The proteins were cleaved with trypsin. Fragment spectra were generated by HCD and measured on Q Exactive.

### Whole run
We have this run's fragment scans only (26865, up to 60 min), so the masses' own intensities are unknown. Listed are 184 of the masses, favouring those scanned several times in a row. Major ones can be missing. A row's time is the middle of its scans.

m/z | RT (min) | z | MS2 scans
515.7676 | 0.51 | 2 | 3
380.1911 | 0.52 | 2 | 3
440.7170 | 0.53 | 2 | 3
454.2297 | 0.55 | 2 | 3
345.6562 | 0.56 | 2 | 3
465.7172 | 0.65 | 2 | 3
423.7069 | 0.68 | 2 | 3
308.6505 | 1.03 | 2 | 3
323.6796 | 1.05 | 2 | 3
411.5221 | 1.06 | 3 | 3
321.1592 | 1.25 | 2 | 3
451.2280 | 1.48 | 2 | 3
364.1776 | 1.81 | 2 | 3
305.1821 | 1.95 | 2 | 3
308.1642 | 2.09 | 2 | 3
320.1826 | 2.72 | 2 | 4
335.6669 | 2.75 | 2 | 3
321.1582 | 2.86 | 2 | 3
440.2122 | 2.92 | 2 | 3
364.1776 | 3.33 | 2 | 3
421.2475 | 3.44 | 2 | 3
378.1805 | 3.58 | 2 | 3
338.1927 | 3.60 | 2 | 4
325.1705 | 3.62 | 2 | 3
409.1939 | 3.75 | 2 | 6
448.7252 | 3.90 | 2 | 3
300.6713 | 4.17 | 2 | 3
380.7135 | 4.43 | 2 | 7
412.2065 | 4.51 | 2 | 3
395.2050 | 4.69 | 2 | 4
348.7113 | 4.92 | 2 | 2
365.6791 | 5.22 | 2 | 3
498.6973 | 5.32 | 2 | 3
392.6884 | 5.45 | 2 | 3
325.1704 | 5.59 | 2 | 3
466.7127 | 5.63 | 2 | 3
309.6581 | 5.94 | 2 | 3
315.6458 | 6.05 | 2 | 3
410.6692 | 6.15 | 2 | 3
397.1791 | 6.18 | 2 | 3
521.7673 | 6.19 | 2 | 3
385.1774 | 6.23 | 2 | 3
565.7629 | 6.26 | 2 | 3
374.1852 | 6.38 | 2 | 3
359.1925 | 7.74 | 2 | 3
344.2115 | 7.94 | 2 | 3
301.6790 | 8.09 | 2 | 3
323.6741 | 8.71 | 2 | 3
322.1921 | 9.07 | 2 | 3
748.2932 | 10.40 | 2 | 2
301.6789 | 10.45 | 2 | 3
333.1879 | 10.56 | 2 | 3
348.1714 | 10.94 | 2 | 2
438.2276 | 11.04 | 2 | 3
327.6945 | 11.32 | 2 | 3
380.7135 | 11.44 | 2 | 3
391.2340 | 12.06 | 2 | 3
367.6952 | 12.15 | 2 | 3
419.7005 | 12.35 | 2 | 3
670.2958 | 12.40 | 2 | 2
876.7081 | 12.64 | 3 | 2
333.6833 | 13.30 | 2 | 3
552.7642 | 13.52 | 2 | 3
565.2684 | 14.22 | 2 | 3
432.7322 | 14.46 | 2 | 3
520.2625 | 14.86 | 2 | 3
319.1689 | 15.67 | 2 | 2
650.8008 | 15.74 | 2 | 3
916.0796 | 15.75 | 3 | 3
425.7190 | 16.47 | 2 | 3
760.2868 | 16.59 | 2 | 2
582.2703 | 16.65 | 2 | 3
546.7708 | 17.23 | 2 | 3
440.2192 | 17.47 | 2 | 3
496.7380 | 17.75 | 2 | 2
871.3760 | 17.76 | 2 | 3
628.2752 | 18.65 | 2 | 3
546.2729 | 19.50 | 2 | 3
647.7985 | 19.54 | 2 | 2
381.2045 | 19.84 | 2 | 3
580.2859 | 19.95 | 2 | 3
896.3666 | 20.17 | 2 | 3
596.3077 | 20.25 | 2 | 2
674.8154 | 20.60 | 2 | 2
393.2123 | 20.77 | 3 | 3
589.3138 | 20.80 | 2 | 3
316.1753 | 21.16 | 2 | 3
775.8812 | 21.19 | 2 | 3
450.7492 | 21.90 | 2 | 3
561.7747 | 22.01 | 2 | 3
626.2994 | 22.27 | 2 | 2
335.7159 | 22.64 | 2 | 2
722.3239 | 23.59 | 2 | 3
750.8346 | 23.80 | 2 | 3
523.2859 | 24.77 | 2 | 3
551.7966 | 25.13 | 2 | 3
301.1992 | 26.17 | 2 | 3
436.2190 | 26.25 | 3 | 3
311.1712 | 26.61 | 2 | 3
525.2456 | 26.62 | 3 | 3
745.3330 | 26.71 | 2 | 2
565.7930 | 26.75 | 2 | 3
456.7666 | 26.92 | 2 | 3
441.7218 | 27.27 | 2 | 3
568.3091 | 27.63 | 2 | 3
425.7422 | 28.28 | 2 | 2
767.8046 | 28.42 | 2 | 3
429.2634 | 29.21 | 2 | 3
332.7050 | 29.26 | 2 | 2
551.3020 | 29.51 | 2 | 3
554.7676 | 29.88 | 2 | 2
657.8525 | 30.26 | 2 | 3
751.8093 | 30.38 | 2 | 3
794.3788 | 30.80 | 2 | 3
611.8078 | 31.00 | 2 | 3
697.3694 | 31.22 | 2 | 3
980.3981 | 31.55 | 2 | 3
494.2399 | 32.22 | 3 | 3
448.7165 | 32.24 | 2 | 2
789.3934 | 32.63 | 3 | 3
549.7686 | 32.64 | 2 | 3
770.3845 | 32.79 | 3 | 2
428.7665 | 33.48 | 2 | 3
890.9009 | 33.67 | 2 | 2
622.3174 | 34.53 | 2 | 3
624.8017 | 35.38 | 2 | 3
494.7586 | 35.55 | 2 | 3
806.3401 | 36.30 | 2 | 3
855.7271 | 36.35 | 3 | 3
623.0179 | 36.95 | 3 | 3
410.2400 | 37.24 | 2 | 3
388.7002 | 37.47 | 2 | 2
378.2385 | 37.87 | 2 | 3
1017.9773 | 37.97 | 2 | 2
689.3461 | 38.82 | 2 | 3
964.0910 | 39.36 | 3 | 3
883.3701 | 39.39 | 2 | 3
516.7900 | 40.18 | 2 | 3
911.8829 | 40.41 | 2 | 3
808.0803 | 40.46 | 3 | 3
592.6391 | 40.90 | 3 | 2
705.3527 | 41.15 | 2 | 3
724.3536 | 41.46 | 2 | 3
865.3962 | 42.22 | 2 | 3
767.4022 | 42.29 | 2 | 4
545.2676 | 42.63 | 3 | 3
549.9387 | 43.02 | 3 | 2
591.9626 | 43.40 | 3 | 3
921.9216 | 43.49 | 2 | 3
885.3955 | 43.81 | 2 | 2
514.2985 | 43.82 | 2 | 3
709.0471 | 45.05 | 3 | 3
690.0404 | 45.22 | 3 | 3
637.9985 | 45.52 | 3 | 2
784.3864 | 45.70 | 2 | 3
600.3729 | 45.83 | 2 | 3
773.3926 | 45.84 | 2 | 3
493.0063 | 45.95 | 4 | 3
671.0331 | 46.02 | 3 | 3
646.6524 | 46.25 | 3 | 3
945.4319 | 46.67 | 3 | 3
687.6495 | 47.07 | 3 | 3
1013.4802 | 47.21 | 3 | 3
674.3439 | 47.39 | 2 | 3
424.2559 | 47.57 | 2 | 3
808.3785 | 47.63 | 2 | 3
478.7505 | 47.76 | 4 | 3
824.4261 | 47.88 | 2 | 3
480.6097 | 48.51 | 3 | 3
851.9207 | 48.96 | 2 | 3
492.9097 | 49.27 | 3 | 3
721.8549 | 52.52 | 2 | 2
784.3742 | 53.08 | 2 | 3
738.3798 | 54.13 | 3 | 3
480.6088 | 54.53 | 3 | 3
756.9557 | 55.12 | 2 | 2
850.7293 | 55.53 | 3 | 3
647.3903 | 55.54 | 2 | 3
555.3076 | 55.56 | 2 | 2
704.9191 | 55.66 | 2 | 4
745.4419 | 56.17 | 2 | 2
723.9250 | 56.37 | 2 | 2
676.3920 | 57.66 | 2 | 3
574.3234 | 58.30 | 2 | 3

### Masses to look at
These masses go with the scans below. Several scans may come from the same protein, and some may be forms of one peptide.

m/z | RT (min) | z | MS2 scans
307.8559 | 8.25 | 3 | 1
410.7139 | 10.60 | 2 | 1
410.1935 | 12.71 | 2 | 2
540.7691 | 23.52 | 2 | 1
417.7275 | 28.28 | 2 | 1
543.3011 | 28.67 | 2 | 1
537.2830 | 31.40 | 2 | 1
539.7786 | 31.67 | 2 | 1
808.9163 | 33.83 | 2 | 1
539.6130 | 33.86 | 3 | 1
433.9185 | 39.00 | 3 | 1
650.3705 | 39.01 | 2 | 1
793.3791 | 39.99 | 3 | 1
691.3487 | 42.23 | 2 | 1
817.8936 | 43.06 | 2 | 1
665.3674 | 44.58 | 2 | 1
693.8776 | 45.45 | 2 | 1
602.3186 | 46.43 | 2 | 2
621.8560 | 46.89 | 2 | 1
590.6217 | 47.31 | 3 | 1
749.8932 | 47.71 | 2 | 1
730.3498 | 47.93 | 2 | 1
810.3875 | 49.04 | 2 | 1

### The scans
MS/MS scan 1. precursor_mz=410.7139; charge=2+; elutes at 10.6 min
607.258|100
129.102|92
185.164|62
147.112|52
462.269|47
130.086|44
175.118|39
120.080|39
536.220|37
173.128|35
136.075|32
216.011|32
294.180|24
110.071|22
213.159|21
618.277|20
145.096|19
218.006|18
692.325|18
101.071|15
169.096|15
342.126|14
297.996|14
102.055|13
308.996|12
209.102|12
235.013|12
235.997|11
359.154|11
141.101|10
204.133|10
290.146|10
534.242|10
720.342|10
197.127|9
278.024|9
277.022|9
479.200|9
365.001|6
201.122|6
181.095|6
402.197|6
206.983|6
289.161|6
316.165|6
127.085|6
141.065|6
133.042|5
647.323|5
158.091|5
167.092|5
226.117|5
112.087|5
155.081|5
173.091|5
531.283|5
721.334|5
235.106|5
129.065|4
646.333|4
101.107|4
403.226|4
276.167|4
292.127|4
Ranked matches:
  KDDPAFK | 0.90
Fragment matches: [(129.10, "y1-18"), (147.11, "y1"), (462.27, "y4"), (130.09, "y1-17"), (120.08, "immonium F"), (294.18, "y2"), (692.33, "y6"), (342.13, "b3-17"), (359.15, "b3"), (402.20, "precursor-17^2"), (316.17, "internal PAF"), (226.12, "b2-18"), (101.11, "a1"), (276.17, "y2-18")]

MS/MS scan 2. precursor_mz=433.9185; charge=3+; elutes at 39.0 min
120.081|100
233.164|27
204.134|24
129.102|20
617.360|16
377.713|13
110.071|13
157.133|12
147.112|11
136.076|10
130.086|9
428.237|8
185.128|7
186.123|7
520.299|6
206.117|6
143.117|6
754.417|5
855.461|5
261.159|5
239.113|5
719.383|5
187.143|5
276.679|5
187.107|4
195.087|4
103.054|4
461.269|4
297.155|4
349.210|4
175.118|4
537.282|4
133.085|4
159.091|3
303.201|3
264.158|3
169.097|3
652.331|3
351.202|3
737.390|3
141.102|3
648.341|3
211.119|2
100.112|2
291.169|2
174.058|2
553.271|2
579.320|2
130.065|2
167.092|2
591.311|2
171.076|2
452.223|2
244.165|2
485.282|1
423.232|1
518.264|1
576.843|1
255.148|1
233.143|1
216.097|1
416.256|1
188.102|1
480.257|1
Ranked matches:
  FLAITHGVSAVGK | 0.99
Fragment matches: [(120.08, "immonium F"), (233.16, "a2"), (204.13, "y2"), (129.10, "y1-18"), (617.36, "y7"), (377.71, "y8^2"), (110.07, "immonium H"), (157.13, "internal LA-28"), (147.11, "y1"), (130.09, "y1-17"), (428.24, "y9^2"), (185.13, "internal LA"), (186.12, "y2-18"), (520.30, "y11^2"), (754.42, "y8"), (855.46, "y9"), (261.16, "b2"), (239.11, "internal TH"), (187.11, "y2-17"), (195.09, "internal HG"), (461.27, "y5"), (303.20, "y3"), (737.39, "y8-17"), (211.12, "internal TH-28"), (167.09, "internal HG-28"), (423.23, "internal AITH"), (576.84, "y12^2")]

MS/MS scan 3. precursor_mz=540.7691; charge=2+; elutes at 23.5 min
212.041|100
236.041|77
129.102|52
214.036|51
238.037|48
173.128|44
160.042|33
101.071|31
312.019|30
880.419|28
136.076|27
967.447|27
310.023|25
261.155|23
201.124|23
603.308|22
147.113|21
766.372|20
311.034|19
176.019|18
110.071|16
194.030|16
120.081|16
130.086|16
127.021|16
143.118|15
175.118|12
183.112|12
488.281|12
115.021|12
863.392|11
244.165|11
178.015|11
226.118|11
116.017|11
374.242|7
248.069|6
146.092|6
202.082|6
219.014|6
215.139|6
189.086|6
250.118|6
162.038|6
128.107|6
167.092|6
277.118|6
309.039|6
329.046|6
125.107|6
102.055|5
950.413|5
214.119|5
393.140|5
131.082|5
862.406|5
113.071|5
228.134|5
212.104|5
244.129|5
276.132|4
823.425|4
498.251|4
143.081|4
Ranked matches:
  LSNYDNLNK | 0.99
Fragment matches: [(129.10, "y1-18"), (173.13, "a2"), (880.42, "y7"), (136.08, "immonium Y"), (967.45, "y8"), (261.16, "y2"), (201.12, "b2"), (603.31, "y5"), (147.11, "y1"), (766.37, "y6"), (130.09, "y1-17"), (183.11, "b2-18"), (488.28, "y4"), (863.39, "y7-17"), (374.24, "y3"), (950.41, "y8-17"), (393.14, "internal NYD"), (862.41, "y7-18"), (244.13, "y2-17")]

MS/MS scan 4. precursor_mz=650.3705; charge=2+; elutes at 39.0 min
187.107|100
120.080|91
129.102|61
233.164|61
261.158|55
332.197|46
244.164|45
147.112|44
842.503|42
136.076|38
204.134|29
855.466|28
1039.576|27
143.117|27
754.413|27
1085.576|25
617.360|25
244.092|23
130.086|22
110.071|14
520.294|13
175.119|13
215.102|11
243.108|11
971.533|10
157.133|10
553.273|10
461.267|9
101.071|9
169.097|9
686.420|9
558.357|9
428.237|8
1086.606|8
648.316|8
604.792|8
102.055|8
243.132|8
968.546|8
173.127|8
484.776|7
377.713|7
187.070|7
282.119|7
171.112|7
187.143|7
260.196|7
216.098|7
The same neutral mass as scan 2, at another charge and at about the same time. Recurring here: scan 2's y2, y5, y7, y8, y8^2, y9, y9^2 and y11^2.
Ranked matches:
  FLAITHGVSAVGK | 0.90
Fragment matches: [(187.11, "y2-17"), (120.08, "immonium F"), (129.10, "y1-18"), (233.16, "a2"), (261.16, "b2"), (332.20, "b3"), (147.11, "y1"), (204.13, "y2"), (855.47, "y9"), (1039.58, "y11"), (143.12, "internal AV-28"), (754.41, "y8"), (617.36, "y7"), (130.09, "y1-17"), (110.07, "immonium H"), (520.29, "y11^2"), (461.27, "y5"), (428.24, "y9^2"), (968.55, "y10"), (484.78, "y10^2"), (377.71, "y8^2"), (171.11, "internal AV")]

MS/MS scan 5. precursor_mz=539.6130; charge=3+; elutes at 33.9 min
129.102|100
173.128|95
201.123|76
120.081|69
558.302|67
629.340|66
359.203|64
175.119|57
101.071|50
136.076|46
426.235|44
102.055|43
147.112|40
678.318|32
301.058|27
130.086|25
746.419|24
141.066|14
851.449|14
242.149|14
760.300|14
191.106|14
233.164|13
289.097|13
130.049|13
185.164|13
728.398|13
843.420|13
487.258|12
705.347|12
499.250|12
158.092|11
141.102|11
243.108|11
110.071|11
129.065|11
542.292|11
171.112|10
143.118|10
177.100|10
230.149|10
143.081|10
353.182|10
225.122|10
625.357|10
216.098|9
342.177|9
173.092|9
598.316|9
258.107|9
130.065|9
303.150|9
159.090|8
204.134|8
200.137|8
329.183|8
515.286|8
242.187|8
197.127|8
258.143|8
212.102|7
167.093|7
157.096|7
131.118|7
Ranked matches:
  SLQSTVGTDVAAQPSR | 0.99
Fragment matches: [(173.13, "a2"), (201.12, "b2"), (558.30, "y5"), (629.34, "y6"), (359.20, "y3"), (175.12, "y1"), (101.07, "immonium Q"), (242.15, "internal VAA"), (728.40, "y7"), (843.42, "y8"), (487.26, "y4"), (499.25, "b5-18"), (158.09, "y1-17"), (342.18, "y3-17"), (598.32, "b6-18"), (329.18, "b3"), (258.14, "internal TVG")]

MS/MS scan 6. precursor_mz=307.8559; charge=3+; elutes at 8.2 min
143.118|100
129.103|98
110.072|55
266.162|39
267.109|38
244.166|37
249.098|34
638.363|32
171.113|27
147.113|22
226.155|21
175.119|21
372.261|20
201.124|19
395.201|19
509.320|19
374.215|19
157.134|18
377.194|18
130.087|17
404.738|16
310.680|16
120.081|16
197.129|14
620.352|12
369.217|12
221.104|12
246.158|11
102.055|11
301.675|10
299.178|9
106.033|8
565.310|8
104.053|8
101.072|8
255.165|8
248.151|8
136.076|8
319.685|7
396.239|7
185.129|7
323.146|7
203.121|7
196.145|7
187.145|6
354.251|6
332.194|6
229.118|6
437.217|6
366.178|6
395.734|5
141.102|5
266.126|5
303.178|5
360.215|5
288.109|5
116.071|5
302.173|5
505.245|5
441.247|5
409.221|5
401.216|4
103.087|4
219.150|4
Ranked matches:
  LAVEHKPK | 0.99
Fragment matches: [(129.10, "y1-18"), (110.07, "immonium H"), (244.17, "y2"), (638.36, "y5"), (147.11, "y1"), (226.16, "y2-18"), (372.26, "y3"), (509.32, "y4"), (157.13, "a2"), (130.09, "y1-17"), (404.74, "y7^2"), (310.68, "y5-18^2"), (620.35, "y5-18"), (369.22, "y6^2"), (102.06, "immonium E"), (255.17, "y4^2"), (319.69, "y5^2"), (185.13, "b2"), (354.25, "y3-18"), (437.22, "internal AVEH"), (366.18, "internal VEH"), (395.73, "y7-18^2"), (360.22, "y6-18^2")]

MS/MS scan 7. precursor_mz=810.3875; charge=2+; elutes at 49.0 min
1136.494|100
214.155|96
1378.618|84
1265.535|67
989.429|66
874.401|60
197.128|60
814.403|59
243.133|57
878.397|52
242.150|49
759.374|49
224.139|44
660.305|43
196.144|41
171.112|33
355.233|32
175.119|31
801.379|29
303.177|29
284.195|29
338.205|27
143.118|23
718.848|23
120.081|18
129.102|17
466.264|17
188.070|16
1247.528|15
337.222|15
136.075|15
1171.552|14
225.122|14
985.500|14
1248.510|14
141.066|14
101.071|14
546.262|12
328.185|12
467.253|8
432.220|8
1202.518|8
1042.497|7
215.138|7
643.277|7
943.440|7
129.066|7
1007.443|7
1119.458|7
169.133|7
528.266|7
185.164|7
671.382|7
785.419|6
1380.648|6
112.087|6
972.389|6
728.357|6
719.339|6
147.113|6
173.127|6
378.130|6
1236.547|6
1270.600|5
Ranked matches:
  QLLEFDDVNNEQR | 0.99
Fragment matches: [(1136.49, "y9"), (214.16, "a2"), (1378.62, "y11"), (1265.54, "y10"), (989.43, "y8"), (874.40, "y7"), (243.13, "internal LE"), (242.15, "b2"), (759.37, "y6"), (224.14, "b2-18"), (660.31, "y5"), (355.23, "b3"), (175.12, "y1"), (801.38, "precursor-18^2"), (303.18, "y2"), (338.21, "b3-17"), (120.08, "immonium F"), (466.26, "b4-18"), (1247.53, "y10-18"), (337.22, "b3-18"), (225.12, "b2-17"), (1248.51, "y10-17"), (101.07, "a1"), (546.26, "y4"), (467.25, "b4-17"), (432.22, "y3"), (215.14, "internal LE-28"), (643.28, "y5-17"), (943.44, "b8-17"), (1119.46, "y9-17"), (112.09, "immonium R-17"), (728.36, "b6-18"), (378.13, "internal FDD")]

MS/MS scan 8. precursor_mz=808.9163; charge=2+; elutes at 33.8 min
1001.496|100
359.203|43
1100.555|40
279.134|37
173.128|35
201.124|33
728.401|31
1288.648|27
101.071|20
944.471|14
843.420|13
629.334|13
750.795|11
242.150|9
Same neutral mass as scan 5, at another charge and at about the same time. Shared peaks include that scan's b2, y3, y6, y7 and y8.
Ranked matches:
  SLQSTVGTDVAAQPSR | 0.99
Fragment matches: [(1001.50, "y10"), (359.20, "y3"), (1100.56, "y11"), (173.13, "a2"), (201.12, "b2"), (728.40, "y7"), (1288.65, "y13"), (101.07, "immonium Q"), (944.47, "y9"), (843.42, "y8"), (629.33, "y6"), (242.15, "internal LQ")]

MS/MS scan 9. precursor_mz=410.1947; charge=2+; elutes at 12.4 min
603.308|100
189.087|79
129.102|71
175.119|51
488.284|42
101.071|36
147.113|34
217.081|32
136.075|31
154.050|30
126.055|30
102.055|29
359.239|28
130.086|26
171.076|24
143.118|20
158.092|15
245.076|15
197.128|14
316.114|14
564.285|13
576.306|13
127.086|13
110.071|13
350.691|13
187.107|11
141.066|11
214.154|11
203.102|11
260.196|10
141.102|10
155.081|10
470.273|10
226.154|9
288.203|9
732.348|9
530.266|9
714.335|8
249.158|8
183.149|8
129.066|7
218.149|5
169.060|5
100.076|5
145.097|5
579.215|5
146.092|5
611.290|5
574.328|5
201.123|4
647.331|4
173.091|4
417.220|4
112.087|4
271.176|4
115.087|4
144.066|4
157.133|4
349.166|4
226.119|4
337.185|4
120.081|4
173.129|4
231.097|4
Ranked matches:
  SEDEAIR | 0.99
Fragment matches: [(603.31, "y5"), (189.09, "a2"), (175.12, "y1"), (488.28, "y4"), (217.08, "b2"), (102.06, "immonium E"), (359.24, "y3"), (158.09, "y1-17"), (316.11, "internal DEA"), (470.27, "y4-18"), (288.20, "y2"), (732.35, "y6"), (714.34, "y6-18"), (112.09, "immonium R-17"), (271.18, "y2-17")]

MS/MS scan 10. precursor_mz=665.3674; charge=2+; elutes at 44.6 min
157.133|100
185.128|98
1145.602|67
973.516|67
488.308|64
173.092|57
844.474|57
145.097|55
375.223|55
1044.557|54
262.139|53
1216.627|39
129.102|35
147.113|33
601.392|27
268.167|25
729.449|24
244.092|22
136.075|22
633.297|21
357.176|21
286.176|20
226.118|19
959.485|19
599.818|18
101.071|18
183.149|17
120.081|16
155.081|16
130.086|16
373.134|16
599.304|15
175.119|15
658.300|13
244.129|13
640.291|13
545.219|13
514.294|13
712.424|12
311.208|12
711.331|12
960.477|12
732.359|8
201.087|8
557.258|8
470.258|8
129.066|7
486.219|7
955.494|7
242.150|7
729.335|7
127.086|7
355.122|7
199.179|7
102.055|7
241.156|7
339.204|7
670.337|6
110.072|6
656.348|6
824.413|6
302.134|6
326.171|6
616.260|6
Ranked matches:
  IATAEDQILLDK | 0.99
Fragment matches: [(157.13, "a2"), (185.13, "b2"), (1145.60, "y10"), (973.52, "y8"), (488.31, "y4"), (173.09, "internal AT"), (844.47, "y7"), (145.10, "internal AT-28"), (375.22, "y3"), (1044.56, "y9"), (262.14, "y2"), (1216.63, "y11"), (129.10, "y1-18"), (147.11, "y1"), (601.39, "y5"), (268.17, "b3-18"), (729.45, "y6"), (244.09, "internal DQ"), (357.18, "internal DQI"), (286.18, "b3"), (599.82, "y11-18^2"), (101.07, "immonium Q"), (155.08, "internal AT-18"), (130.09, "y1-17"), (373.13, "internal EDQ"), (244.13, "y2-18"), (712.42, "y6-17"), (711.33, "b7-18"), (201.09, "internal AE"), (470.26, "internal DQIL"), (486.22, "internal EDQI"), (242.15, "internal QI"), (729.34, "b7"), (355.12, "internal EDQ-18"), (102.06, "immonium E"), (339.20, "b4-18"), (824.41, "b8-18"), (302.13, "internal TAE")]

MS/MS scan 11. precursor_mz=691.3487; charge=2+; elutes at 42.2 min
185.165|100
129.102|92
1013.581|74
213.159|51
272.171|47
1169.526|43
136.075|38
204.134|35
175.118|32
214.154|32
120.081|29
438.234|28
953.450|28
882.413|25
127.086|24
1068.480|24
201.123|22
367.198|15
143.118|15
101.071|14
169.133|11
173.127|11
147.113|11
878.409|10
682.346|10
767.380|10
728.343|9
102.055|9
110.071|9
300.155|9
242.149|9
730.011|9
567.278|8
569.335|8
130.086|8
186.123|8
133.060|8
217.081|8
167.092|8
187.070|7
Ranked matches:
  VLTDADSLEAYGK | 0.99
Fragment matches: [(185.17, "a2"), (129.10, "y1-18"), (213.16, "b2"), (1169.53, "y11"), (136.08, "immonium Y"), (204.13, "y2"), (438.23, "y4"), (953.45, "y9"), (882.41, "y8"), (1068.48, "y10"), (201.12, "internal SL"), (367.20, "y3"), (173.13, "internal SL-28"), (147.11, "y1"), (682.35, "precursor-18^2"), (767.38, "y7"), (102.06, "immonium E"), (567.28, "y5"), (130.09, "y1-17"), (186.12, "y2-18"), (217.08, "internal TD"), (187.07, "internal DA")]

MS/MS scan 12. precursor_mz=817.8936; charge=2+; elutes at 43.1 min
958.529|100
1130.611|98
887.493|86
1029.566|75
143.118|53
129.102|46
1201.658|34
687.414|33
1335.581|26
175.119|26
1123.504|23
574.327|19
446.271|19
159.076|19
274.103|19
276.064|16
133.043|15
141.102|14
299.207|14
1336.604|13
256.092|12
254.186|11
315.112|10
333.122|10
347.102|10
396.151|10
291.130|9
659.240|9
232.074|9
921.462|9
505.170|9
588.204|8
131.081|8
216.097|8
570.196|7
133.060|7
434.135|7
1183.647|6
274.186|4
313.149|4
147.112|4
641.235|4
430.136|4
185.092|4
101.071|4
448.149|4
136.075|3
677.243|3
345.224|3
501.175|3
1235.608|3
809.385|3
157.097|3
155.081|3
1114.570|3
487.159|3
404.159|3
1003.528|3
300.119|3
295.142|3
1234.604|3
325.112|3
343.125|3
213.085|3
Ranked matches:
  SADC(+57.02)ATAAAELQTAVR | 0.99
Fragment matches: [(958.53, "y9"), (1130.61, "y11"), (887.49, "y8"), (1029.57, "y10"), (1201.66, "y12"), (687.41, "y6"), (175.12, "y1"), (574.33, "y5"), (446.27, "y4"), (159.08, "b2"), (274.10, "b3"), (276.06, "internal DC(+57.02)"), (133.04, "immonium C(cam)"), (256.09, "b3-18"), (315.11, "internal C(+57.02)AT-18"), (333.12, "internal C(+57.02)AT"), (347.10, "internal ADC(+57.02)"), (659.24, "b7-18"), (232.07, "internal C(+57.02)A"), (505.17, "b5"), (588.20, "b6-18"), (131.08, "a2"), (434.14, "b4"), (1183.65, "y12-18"), (274.19, "y2"), (101.07, "immonium Q"), (448.15, "internal DC(+57.02)AT"), (345.22, "y3"), (809.39, "precursor-17^2"), (487.16, "b5-18"), (404.16, "internal C(+57.02)ATA")]

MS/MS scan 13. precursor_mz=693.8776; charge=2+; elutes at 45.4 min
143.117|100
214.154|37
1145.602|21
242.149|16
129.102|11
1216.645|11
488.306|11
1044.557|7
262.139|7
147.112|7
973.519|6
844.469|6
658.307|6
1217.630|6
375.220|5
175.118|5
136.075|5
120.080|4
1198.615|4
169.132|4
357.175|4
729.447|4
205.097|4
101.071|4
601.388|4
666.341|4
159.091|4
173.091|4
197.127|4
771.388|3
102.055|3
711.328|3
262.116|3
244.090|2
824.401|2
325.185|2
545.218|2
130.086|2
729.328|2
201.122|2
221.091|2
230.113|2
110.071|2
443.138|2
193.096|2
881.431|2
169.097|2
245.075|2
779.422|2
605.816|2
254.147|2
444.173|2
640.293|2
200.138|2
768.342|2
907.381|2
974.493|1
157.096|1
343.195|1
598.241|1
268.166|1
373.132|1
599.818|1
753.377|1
Compared with scan 10, the neutral mass is about 57.02 Da heavier. Shared peaks include scan 10's y4, y5, y6, y7, y8, y9, y10 and y11. Moved by the same mass: scan 10's b2 to 242.15, b3 to 343.20.
Ranked matches:
  (+57.02)-IATAEDQILLDK | 0.85
  none of these | 0.15
Fragment matches: [(143.12, "a1"), (214.15, "a2"), (1145.60, "y10"), (242.15, "b2"), (129.10, "y1-18"), (1216.65, "y11"), (488.31, "y4"), (1044.56, "y9"), (262.14, "y2"), (147.11, "y1"), (973.52, "y8"), (844.47, "y7"), (658.31, "b6"), (375.22, "y3"), (1198.62, "y11-18"), (357.18, "internal DQI"), (729.45, "y6"), (101.07, "immonium Q"), (601.39, "y5"), (173.09, "internal AT"), (102.06, "immonium E"), (244.09, "internal DQ"), (325.19, "b3-18"), (130.09, "y1-17"), (881.43, "b8-18"), (245.08, "internal ED"), (444.17, "internal AEDQ"), (640.29, "b6-18"), (768.34, "b7-18"), (343.20, "b3"), (373.13, "internal EDQ"), (599.82, "y11-18^2")]

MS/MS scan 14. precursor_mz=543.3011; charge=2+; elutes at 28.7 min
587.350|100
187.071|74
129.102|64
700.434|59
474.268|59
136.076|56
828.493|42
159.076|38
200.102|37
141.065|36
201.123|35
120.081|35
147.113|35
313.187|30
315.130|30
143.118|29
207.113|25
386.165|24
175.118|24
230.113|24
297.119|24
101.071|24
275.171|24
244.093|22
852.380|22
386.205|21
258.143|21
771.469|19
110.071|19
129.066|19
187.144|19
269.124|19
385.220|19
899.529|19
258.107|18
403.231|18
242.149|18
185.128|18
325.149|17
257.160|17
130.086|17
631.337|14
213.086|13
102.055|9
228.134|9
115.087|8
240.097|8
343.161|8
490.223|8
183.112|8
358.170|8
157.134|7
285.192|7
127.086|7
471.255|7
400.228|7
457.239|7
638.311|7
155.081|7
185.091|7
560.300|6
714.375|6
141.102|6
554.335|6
Ranked matches:
  ADAGAILAQQK | 0.99
Fragment matches: [(587.35, "y5"), (187.07, "b2"), (129.10, "y1-18"), (700.43, "y6"), (474.27, "y4"), (828.49, "y8"), (159.08, "a2"), (200.10, "internal AQ"), (147.11, "y1"), (313.19, "internal LAQ"), (315.13, "b4"), (386.17, "b5"), (230.11, "a3"), (297.12, "b4-18"), (101.07, "immonium Q"), (275.17, "y2"), (244.09, "internal DAG"), (386.21, "y3-17"), (258.14, "y2-17"), (771.47, "y7"), (129.07, "internal AG"), (385.22, "y3-18"), (899.53, "y9"), (258.11, "b3"), (403.23, "y3"), (242.15, "internal GAI"), (185.13, "internal AI"), (257.16, "y2-18"), (130.09, "y1-17"), (240.10, "b3-18"), (358.17, "a5"), (157.13, "internal AI-28"), (457.24, "y4-17")]

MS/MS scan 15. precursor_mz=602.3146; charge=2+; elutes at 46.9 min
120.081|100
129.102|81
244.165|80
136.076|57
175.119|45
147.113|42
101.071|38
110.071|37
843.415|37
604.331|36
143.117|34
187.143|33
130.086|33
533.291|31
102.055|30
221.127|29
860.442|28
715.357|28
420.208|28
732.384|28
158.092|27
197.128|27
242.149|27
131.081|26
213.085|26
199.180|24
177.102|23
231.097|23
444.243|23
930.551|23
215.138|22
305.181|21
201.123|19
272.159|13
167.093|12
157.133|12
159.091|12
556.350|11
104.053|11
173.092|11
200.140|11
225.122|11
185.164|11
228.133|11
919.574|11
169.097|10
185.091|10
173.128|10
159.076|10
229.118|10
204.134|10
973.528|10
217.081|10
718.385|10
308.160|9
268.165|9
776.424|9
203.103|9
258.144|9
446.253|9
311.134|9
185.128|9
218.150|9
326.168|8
Ranked matches:
  ETIQQAIDSAK | 0.99
Fragment matches: [(129.10, "y1-18"), (147.11, "y1"), (101.07, "immonium Q"), (843.42, "y8-17"), (604.33, "y6"), (130.09, "y1-17"), (533.29, "y5"), (102.06, "a1"), (860.44, "y8"), (715.36, "y7-17"), (420.21, "y4"), (732.38, "y7"), (213.09, "b2-18"), (231.10, "b2"), (305.18, "y3"), (201.12, "y2-17"), (200.14, "y2-18"), (973.53, "y9"), (203.10, "a2"), (258.14, "y5-18^2"), (218.15, "y2"), (326.17, "b3-18")]

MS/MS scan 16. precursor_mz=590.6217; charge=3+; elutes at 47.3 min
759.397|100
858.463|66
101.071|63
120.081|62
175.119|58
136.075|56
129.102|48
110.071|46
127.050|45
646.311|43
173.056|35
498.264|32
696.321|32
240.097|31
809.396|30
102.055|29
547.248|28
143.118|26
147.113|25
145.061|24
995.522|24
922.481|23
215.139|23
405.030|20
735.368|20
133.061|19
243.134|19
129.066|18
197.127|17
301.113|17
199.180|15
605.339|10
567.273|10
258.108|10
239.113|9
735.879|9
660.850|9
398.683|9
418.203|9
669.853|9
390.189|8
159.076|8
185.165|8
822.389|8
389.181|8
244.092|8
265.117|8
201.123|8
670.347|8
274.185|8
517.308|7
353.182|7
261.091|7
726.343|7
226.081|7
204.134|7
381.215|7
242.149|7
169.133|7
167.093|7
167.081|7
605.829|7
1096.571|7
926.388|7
Ranked matches:
  GDQMELTHVLVENER | 0.99
Fragment matches: [(759.40, "y6"), (858.46, "y7"), (101.07, "immonium Q"), (175.12, "y1"), (110.07, "immonium H"), (646.31, "y5"), (173.06, "b2"), (498.26, "y8^2"), (102.06, "immonium E"), (547.25, "y4"), (145.06, "a2"), (995.52, "y8"), (735.37, "y12^2"), (301.11, "b3"), (605.34, "y10^2"), (660.85, "y11-18^2"), (418.20, "y3"), (669.85, "y11^2"), (1096.57, "y9")]

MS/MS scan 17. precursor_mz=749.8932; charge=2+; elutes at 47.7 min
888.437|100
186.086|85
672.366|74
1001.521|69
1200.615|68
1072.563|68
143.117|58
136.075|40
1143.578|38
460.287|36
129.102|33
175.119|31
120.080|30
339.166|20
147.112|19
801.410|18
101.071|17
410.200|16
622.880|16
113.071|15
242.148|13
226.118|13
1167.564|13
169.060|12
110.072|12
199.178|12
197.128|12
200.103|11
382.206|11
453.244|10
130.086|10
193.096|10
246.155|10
Ranked matches:
  ANLGAALSEPDTALR | 0.99
Fragment matches: [(888.44, "y8"), (186.09, "b2"), (672.37, "y6"), (1001.52, "y9"), (1200.62, "y12"), (1072.56, "y10"), (460.29, "y4"), (175.12, "y1"), (339.17, "b4-17"), (801.41, "y7"), (410.20, "b5-17"), (242.15, "internal LGA"), (169.06, "b2-17"), (200.10, "internal GAA")]

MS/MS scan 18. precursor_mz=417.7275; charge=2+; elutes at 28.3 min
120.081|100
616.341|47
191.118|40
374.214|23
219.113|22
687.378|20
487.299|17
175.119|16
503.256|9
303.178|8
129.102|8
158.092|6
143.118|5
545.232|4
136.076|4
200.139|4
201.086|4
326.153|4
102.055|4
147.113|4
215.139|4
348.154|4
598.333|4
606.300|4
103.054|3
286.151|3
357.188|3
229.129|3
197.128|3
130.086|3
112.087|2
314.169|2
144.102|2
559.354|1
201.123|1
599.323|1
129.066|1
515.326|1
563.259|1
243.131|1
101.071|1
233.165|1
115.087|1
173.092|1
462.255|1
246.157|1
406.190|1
Ranked matches:
  FAELAGAR | 0.99
Fragment matches: [(120.08, "immonium F"), (616.34, "y6"), (191.12, "a2"), (374.21, "y4"), (219.11, "b2"), (687.38, "y7"), (487.30, "y5"), (175.12, "y1"), (303.18, "y3"), (158.09, "y1-17"), (201.09, "internal AE"), (102.06, "immonium E"), (348.15, "b3"), (598.33, "y6-18"), (286.15, "y3-17"), (357.19, "y4-17"), (229.13, "y2-17"), (112.09, "immonium R-17"), (314.17, "internal AEL"), (129.07, "internal AG"), (101.07, "internal AG-28"), (173.09, "internal AE-28"), (246.16, "y2")]

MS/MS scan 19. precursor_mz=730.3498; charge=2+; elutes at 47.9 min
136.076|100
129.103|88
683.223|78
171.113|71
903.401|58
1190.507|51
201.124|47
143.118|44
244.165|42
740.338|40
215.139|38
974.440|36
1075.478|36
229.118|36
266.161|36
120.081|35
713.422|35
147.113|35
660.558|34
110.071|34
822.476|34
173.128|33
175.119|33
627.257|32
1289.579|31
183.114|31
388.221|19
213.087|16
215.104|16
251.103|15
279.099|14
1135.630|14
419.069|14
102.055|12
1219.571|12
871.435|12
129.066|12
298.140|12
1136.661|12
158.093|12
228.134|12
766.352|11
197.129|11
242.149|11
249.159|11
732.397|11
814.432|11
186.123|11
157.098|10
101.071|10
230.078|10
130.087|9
Ranked matches:
  VAVDTAYLC(+57.02)EYR | 0.99
Fragment matches: [(136.08, "immonium Y"), (171.11, "b2"), (903.40, "y6"), (1190.51, "y9"), (143.12, "a2"), (740.34, "y5"), (974.44, "y7"), (1075.48, "y8"), (175.12, "y1"), (627.26, "y4"), (1289.58, "y10"), (102.06, "immonium E"), (158.09, "y1-17")]

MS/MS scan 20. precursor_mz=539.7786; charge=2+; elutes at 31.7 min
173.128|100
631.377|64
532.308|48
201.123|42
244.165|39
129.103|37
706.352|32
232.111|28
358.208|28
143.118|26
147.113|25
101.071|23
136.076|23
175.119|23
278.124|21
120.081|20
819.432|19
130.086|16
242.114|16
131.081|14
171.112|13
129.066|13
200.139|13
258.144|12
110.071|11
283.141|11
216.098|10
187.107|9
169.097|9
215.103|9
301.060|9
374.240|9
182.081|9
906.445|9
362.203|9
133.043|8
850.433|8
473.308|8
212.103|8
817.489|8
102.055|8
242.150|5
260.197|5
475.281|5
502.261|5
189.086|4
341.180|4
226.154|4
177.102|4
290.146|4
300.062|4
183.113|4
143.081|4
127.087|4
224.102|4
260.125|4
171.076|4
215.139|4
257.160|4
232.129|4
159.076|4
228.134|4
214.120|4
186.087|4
Ranked matches:
  (+57.02)-TTIGFGSPNK | 0.85
  none of these | 0.15
Fragment matches: [(129.10, "y1-18"), (706.35, "y7"), (358.21, "y3"), (147.11, "y1"), (120.08, "immonium F"), (819.43, "y8"), (130.09, "y1-17"), (242.11, "b2-18"), (131.08, "a1"), (502.26, "y5"), (341.18, "y3-17"), (260.13, "b2"), (232.13, "a2"), (159.08, "b1")]

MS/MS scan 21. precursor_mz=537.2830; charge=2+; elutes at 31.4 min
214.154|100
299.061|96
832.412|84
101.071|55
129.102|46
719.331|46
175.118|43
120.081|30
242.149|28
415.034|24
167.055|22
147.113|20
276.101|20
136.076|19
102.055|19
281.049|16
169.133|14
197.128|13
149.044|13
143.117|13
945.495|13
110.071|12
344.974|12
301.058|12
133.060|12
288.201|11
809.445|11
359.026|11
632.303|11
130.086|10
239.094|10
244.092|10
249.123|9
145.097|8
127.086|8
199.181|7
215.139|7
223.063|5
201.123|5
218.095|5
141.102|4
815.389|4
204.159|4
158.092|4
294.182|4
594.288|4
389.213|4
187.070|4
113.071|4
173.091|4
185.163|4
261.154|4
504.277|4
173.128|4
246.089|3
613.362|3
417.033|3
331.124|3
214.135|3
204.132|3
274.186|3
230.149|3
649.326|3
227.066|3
Ranked matches:
  (+57.02)-ALLSNEVDR | 0.80
  none of these | 0.20
Fragment matches: [(214.15, "a2"), (832.41, "y7"), (101.07, "a1"), (719.33, "y6"), (175.12, "y1"), (242.15, "b2"), (102.06, "immonium E"), (945.50, "y8"), (632.30, "y5"), (815.39, "y7-17"), (158.09, "y1-17"), (389.21, "y3"), (331.12, "internal SNE")]

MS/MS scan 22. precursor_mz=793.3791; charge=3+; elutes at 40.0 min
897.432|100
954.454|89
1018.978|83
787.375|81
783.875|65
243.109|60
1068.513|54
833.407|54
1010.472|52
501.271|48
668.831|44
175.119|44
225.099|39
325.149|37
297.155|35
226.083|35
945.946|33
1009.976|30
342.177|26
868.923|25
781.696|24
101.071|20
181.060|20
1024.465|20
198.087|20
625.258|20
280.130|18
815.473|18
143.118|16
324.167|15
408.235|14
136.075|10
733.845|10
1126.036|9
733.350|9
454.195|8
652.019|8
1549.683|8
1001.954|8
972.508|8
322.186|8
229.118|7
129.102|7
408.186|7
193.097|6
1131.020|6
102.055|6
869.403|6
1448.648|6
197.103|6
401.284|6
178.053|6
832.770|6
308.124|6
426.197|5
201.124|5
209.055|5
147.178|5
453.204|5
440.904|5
Ranked matches:
  QNVENGAVTEGYDADREEIIR | 0.99
Fragment matches: [(897.43, "y16^2"), (954.45, "y17^2"), (1018.98, "y18^2"), (787.38, "precursor-18^3"), (783.88, "y13^2"), (243.11, "b2"), (1068.51, "y19^2"), (833.41, "y14^2"), (1010.47, "y18-17^2"), (501.27, "y8^2"), (668.83, "y11^2"), (175.12, "y1"), (225.10, "b2-18"), (325.15, "b3-17"), (226.08, "b2-17"), (945.95, "y17-17^2"), (1009.98, "y18-18^2"), (342.18, "b3"), (868.92, "y15^2"), (101.07, "a1"), (1024.47, "b10-18"), (625.26, "b6-17"), (815.47, "y6"), (324.17, "b3-18"), (408.24, "y6^2"), (136.08, "immonium Y"), (733.35, "y12^2"), (454.20, "b4-17"), (229.12, "internal VE"), (102.06, "immonium E"), (1448.65, "b14"), (401.28, "y3"), (201.12, "internal VT"), (453.20, "b4-18")]

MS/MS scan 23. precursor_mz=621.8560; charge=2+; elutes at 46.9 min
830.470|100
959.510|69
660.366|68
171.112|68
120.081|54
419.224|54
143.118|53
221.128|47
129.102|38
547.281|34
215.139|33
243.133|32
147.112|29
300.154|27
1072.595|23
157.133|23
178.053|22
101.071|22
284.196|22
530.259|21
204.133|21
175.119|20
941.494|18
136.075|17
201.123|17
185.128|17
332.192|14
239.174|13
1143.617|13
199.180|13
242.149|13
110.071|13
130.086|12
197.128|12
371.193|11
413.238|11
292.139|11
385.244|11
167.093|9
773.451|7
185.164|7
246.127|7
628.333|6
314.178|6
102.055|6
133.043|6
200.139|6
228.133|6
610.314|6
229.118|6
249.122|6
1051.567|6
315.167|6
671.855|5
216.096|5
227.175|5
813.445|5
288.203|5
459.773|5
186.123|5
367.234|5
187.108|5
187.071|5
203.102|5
Ranked matches:
  VAIEGILQSQGK | 0.99
Fragment matches: [(830.47, "y8"), (959.51, "y9"), (660.37, "y6"), (171.11, "b2"), (419.22, "y4"), (143.12, "a2"), (129.10, "y1-18"), (547.28, "y5"), (215.14, "internal IE-28"), (243.13, "internal IE"), (147.11, "y1"), (300.15, "internal IEG"), (1072.60, "y10"), (157.13, "internal AI-28"), (101.07, "immonium Q"), (284.20, "b3"), (530.26, "y5-17"), (204.13, "y2"), (941.49, "y9-18"), (185.13, "internal AI"), (332.19, "y3"), (199.18, "internal IL-28"), (242.15, "internal LQ"), (130.09, "y1-17"), (371.19, "internal AIEG"), (413.24, "b4"), (385.24, "a4"), (773.45, "y7"), (102.06, "immonium E"), (315.17, "y3-17"), (216.10, "internal QS"), (227.18, "internal IL"), (813.45, "y8-17"), (186.12, "y2-18"), (187.11, "y2-17"), (187.07, "internal EG")]

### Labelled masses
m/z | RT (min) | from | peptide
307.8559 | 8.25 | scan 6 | LAVEHKPK
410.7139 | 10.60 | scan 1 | KDDPAFK
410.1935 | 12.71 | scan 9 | SEDEAIR
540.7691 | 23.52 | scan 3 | LSNYDNLNK
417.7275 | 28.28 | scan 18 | FAELAGAR
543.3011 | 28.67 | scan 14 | ADAGAILAQQK
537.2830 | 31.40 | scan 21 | (+57.02)-ALLSNEVDR (uncertain)
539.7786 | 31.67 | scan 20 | (+57.02)-TTIGFGSPNK
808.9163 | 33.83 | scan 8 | SLQSTVGTDVAAQPSR
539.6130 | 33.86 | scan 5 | SLQSTVGTDVAAQPSR
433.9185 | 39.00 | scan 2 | FLAITHGVSAVGK
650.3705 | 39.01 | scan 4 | FLAITHGVSAVGK
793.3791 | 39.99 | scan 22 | QNVENGAVTEGYDADREEIIR
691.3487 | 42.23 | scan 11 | VLTDADSLEAYGK
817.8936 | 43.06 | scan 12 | SADC(+57.02)ATAAAELQTAVR
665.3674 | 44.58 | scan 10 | IATAEDQILLDK
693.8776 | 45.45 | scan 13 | (+57.02)-IATAEDQILLDK
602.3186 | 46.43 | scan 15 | ETIQQAIDSAK
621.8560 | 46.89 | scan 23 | VAIEGILQSQGK
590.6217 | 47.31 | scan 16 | GDQMELTHVLVENER
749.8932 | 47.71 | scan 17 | ANLGAALSEPDTALR
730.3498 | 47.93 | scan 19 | VAVDTAYLC(+57.02)EYR
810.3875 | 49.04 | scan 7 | QLLEFDDVNNEQR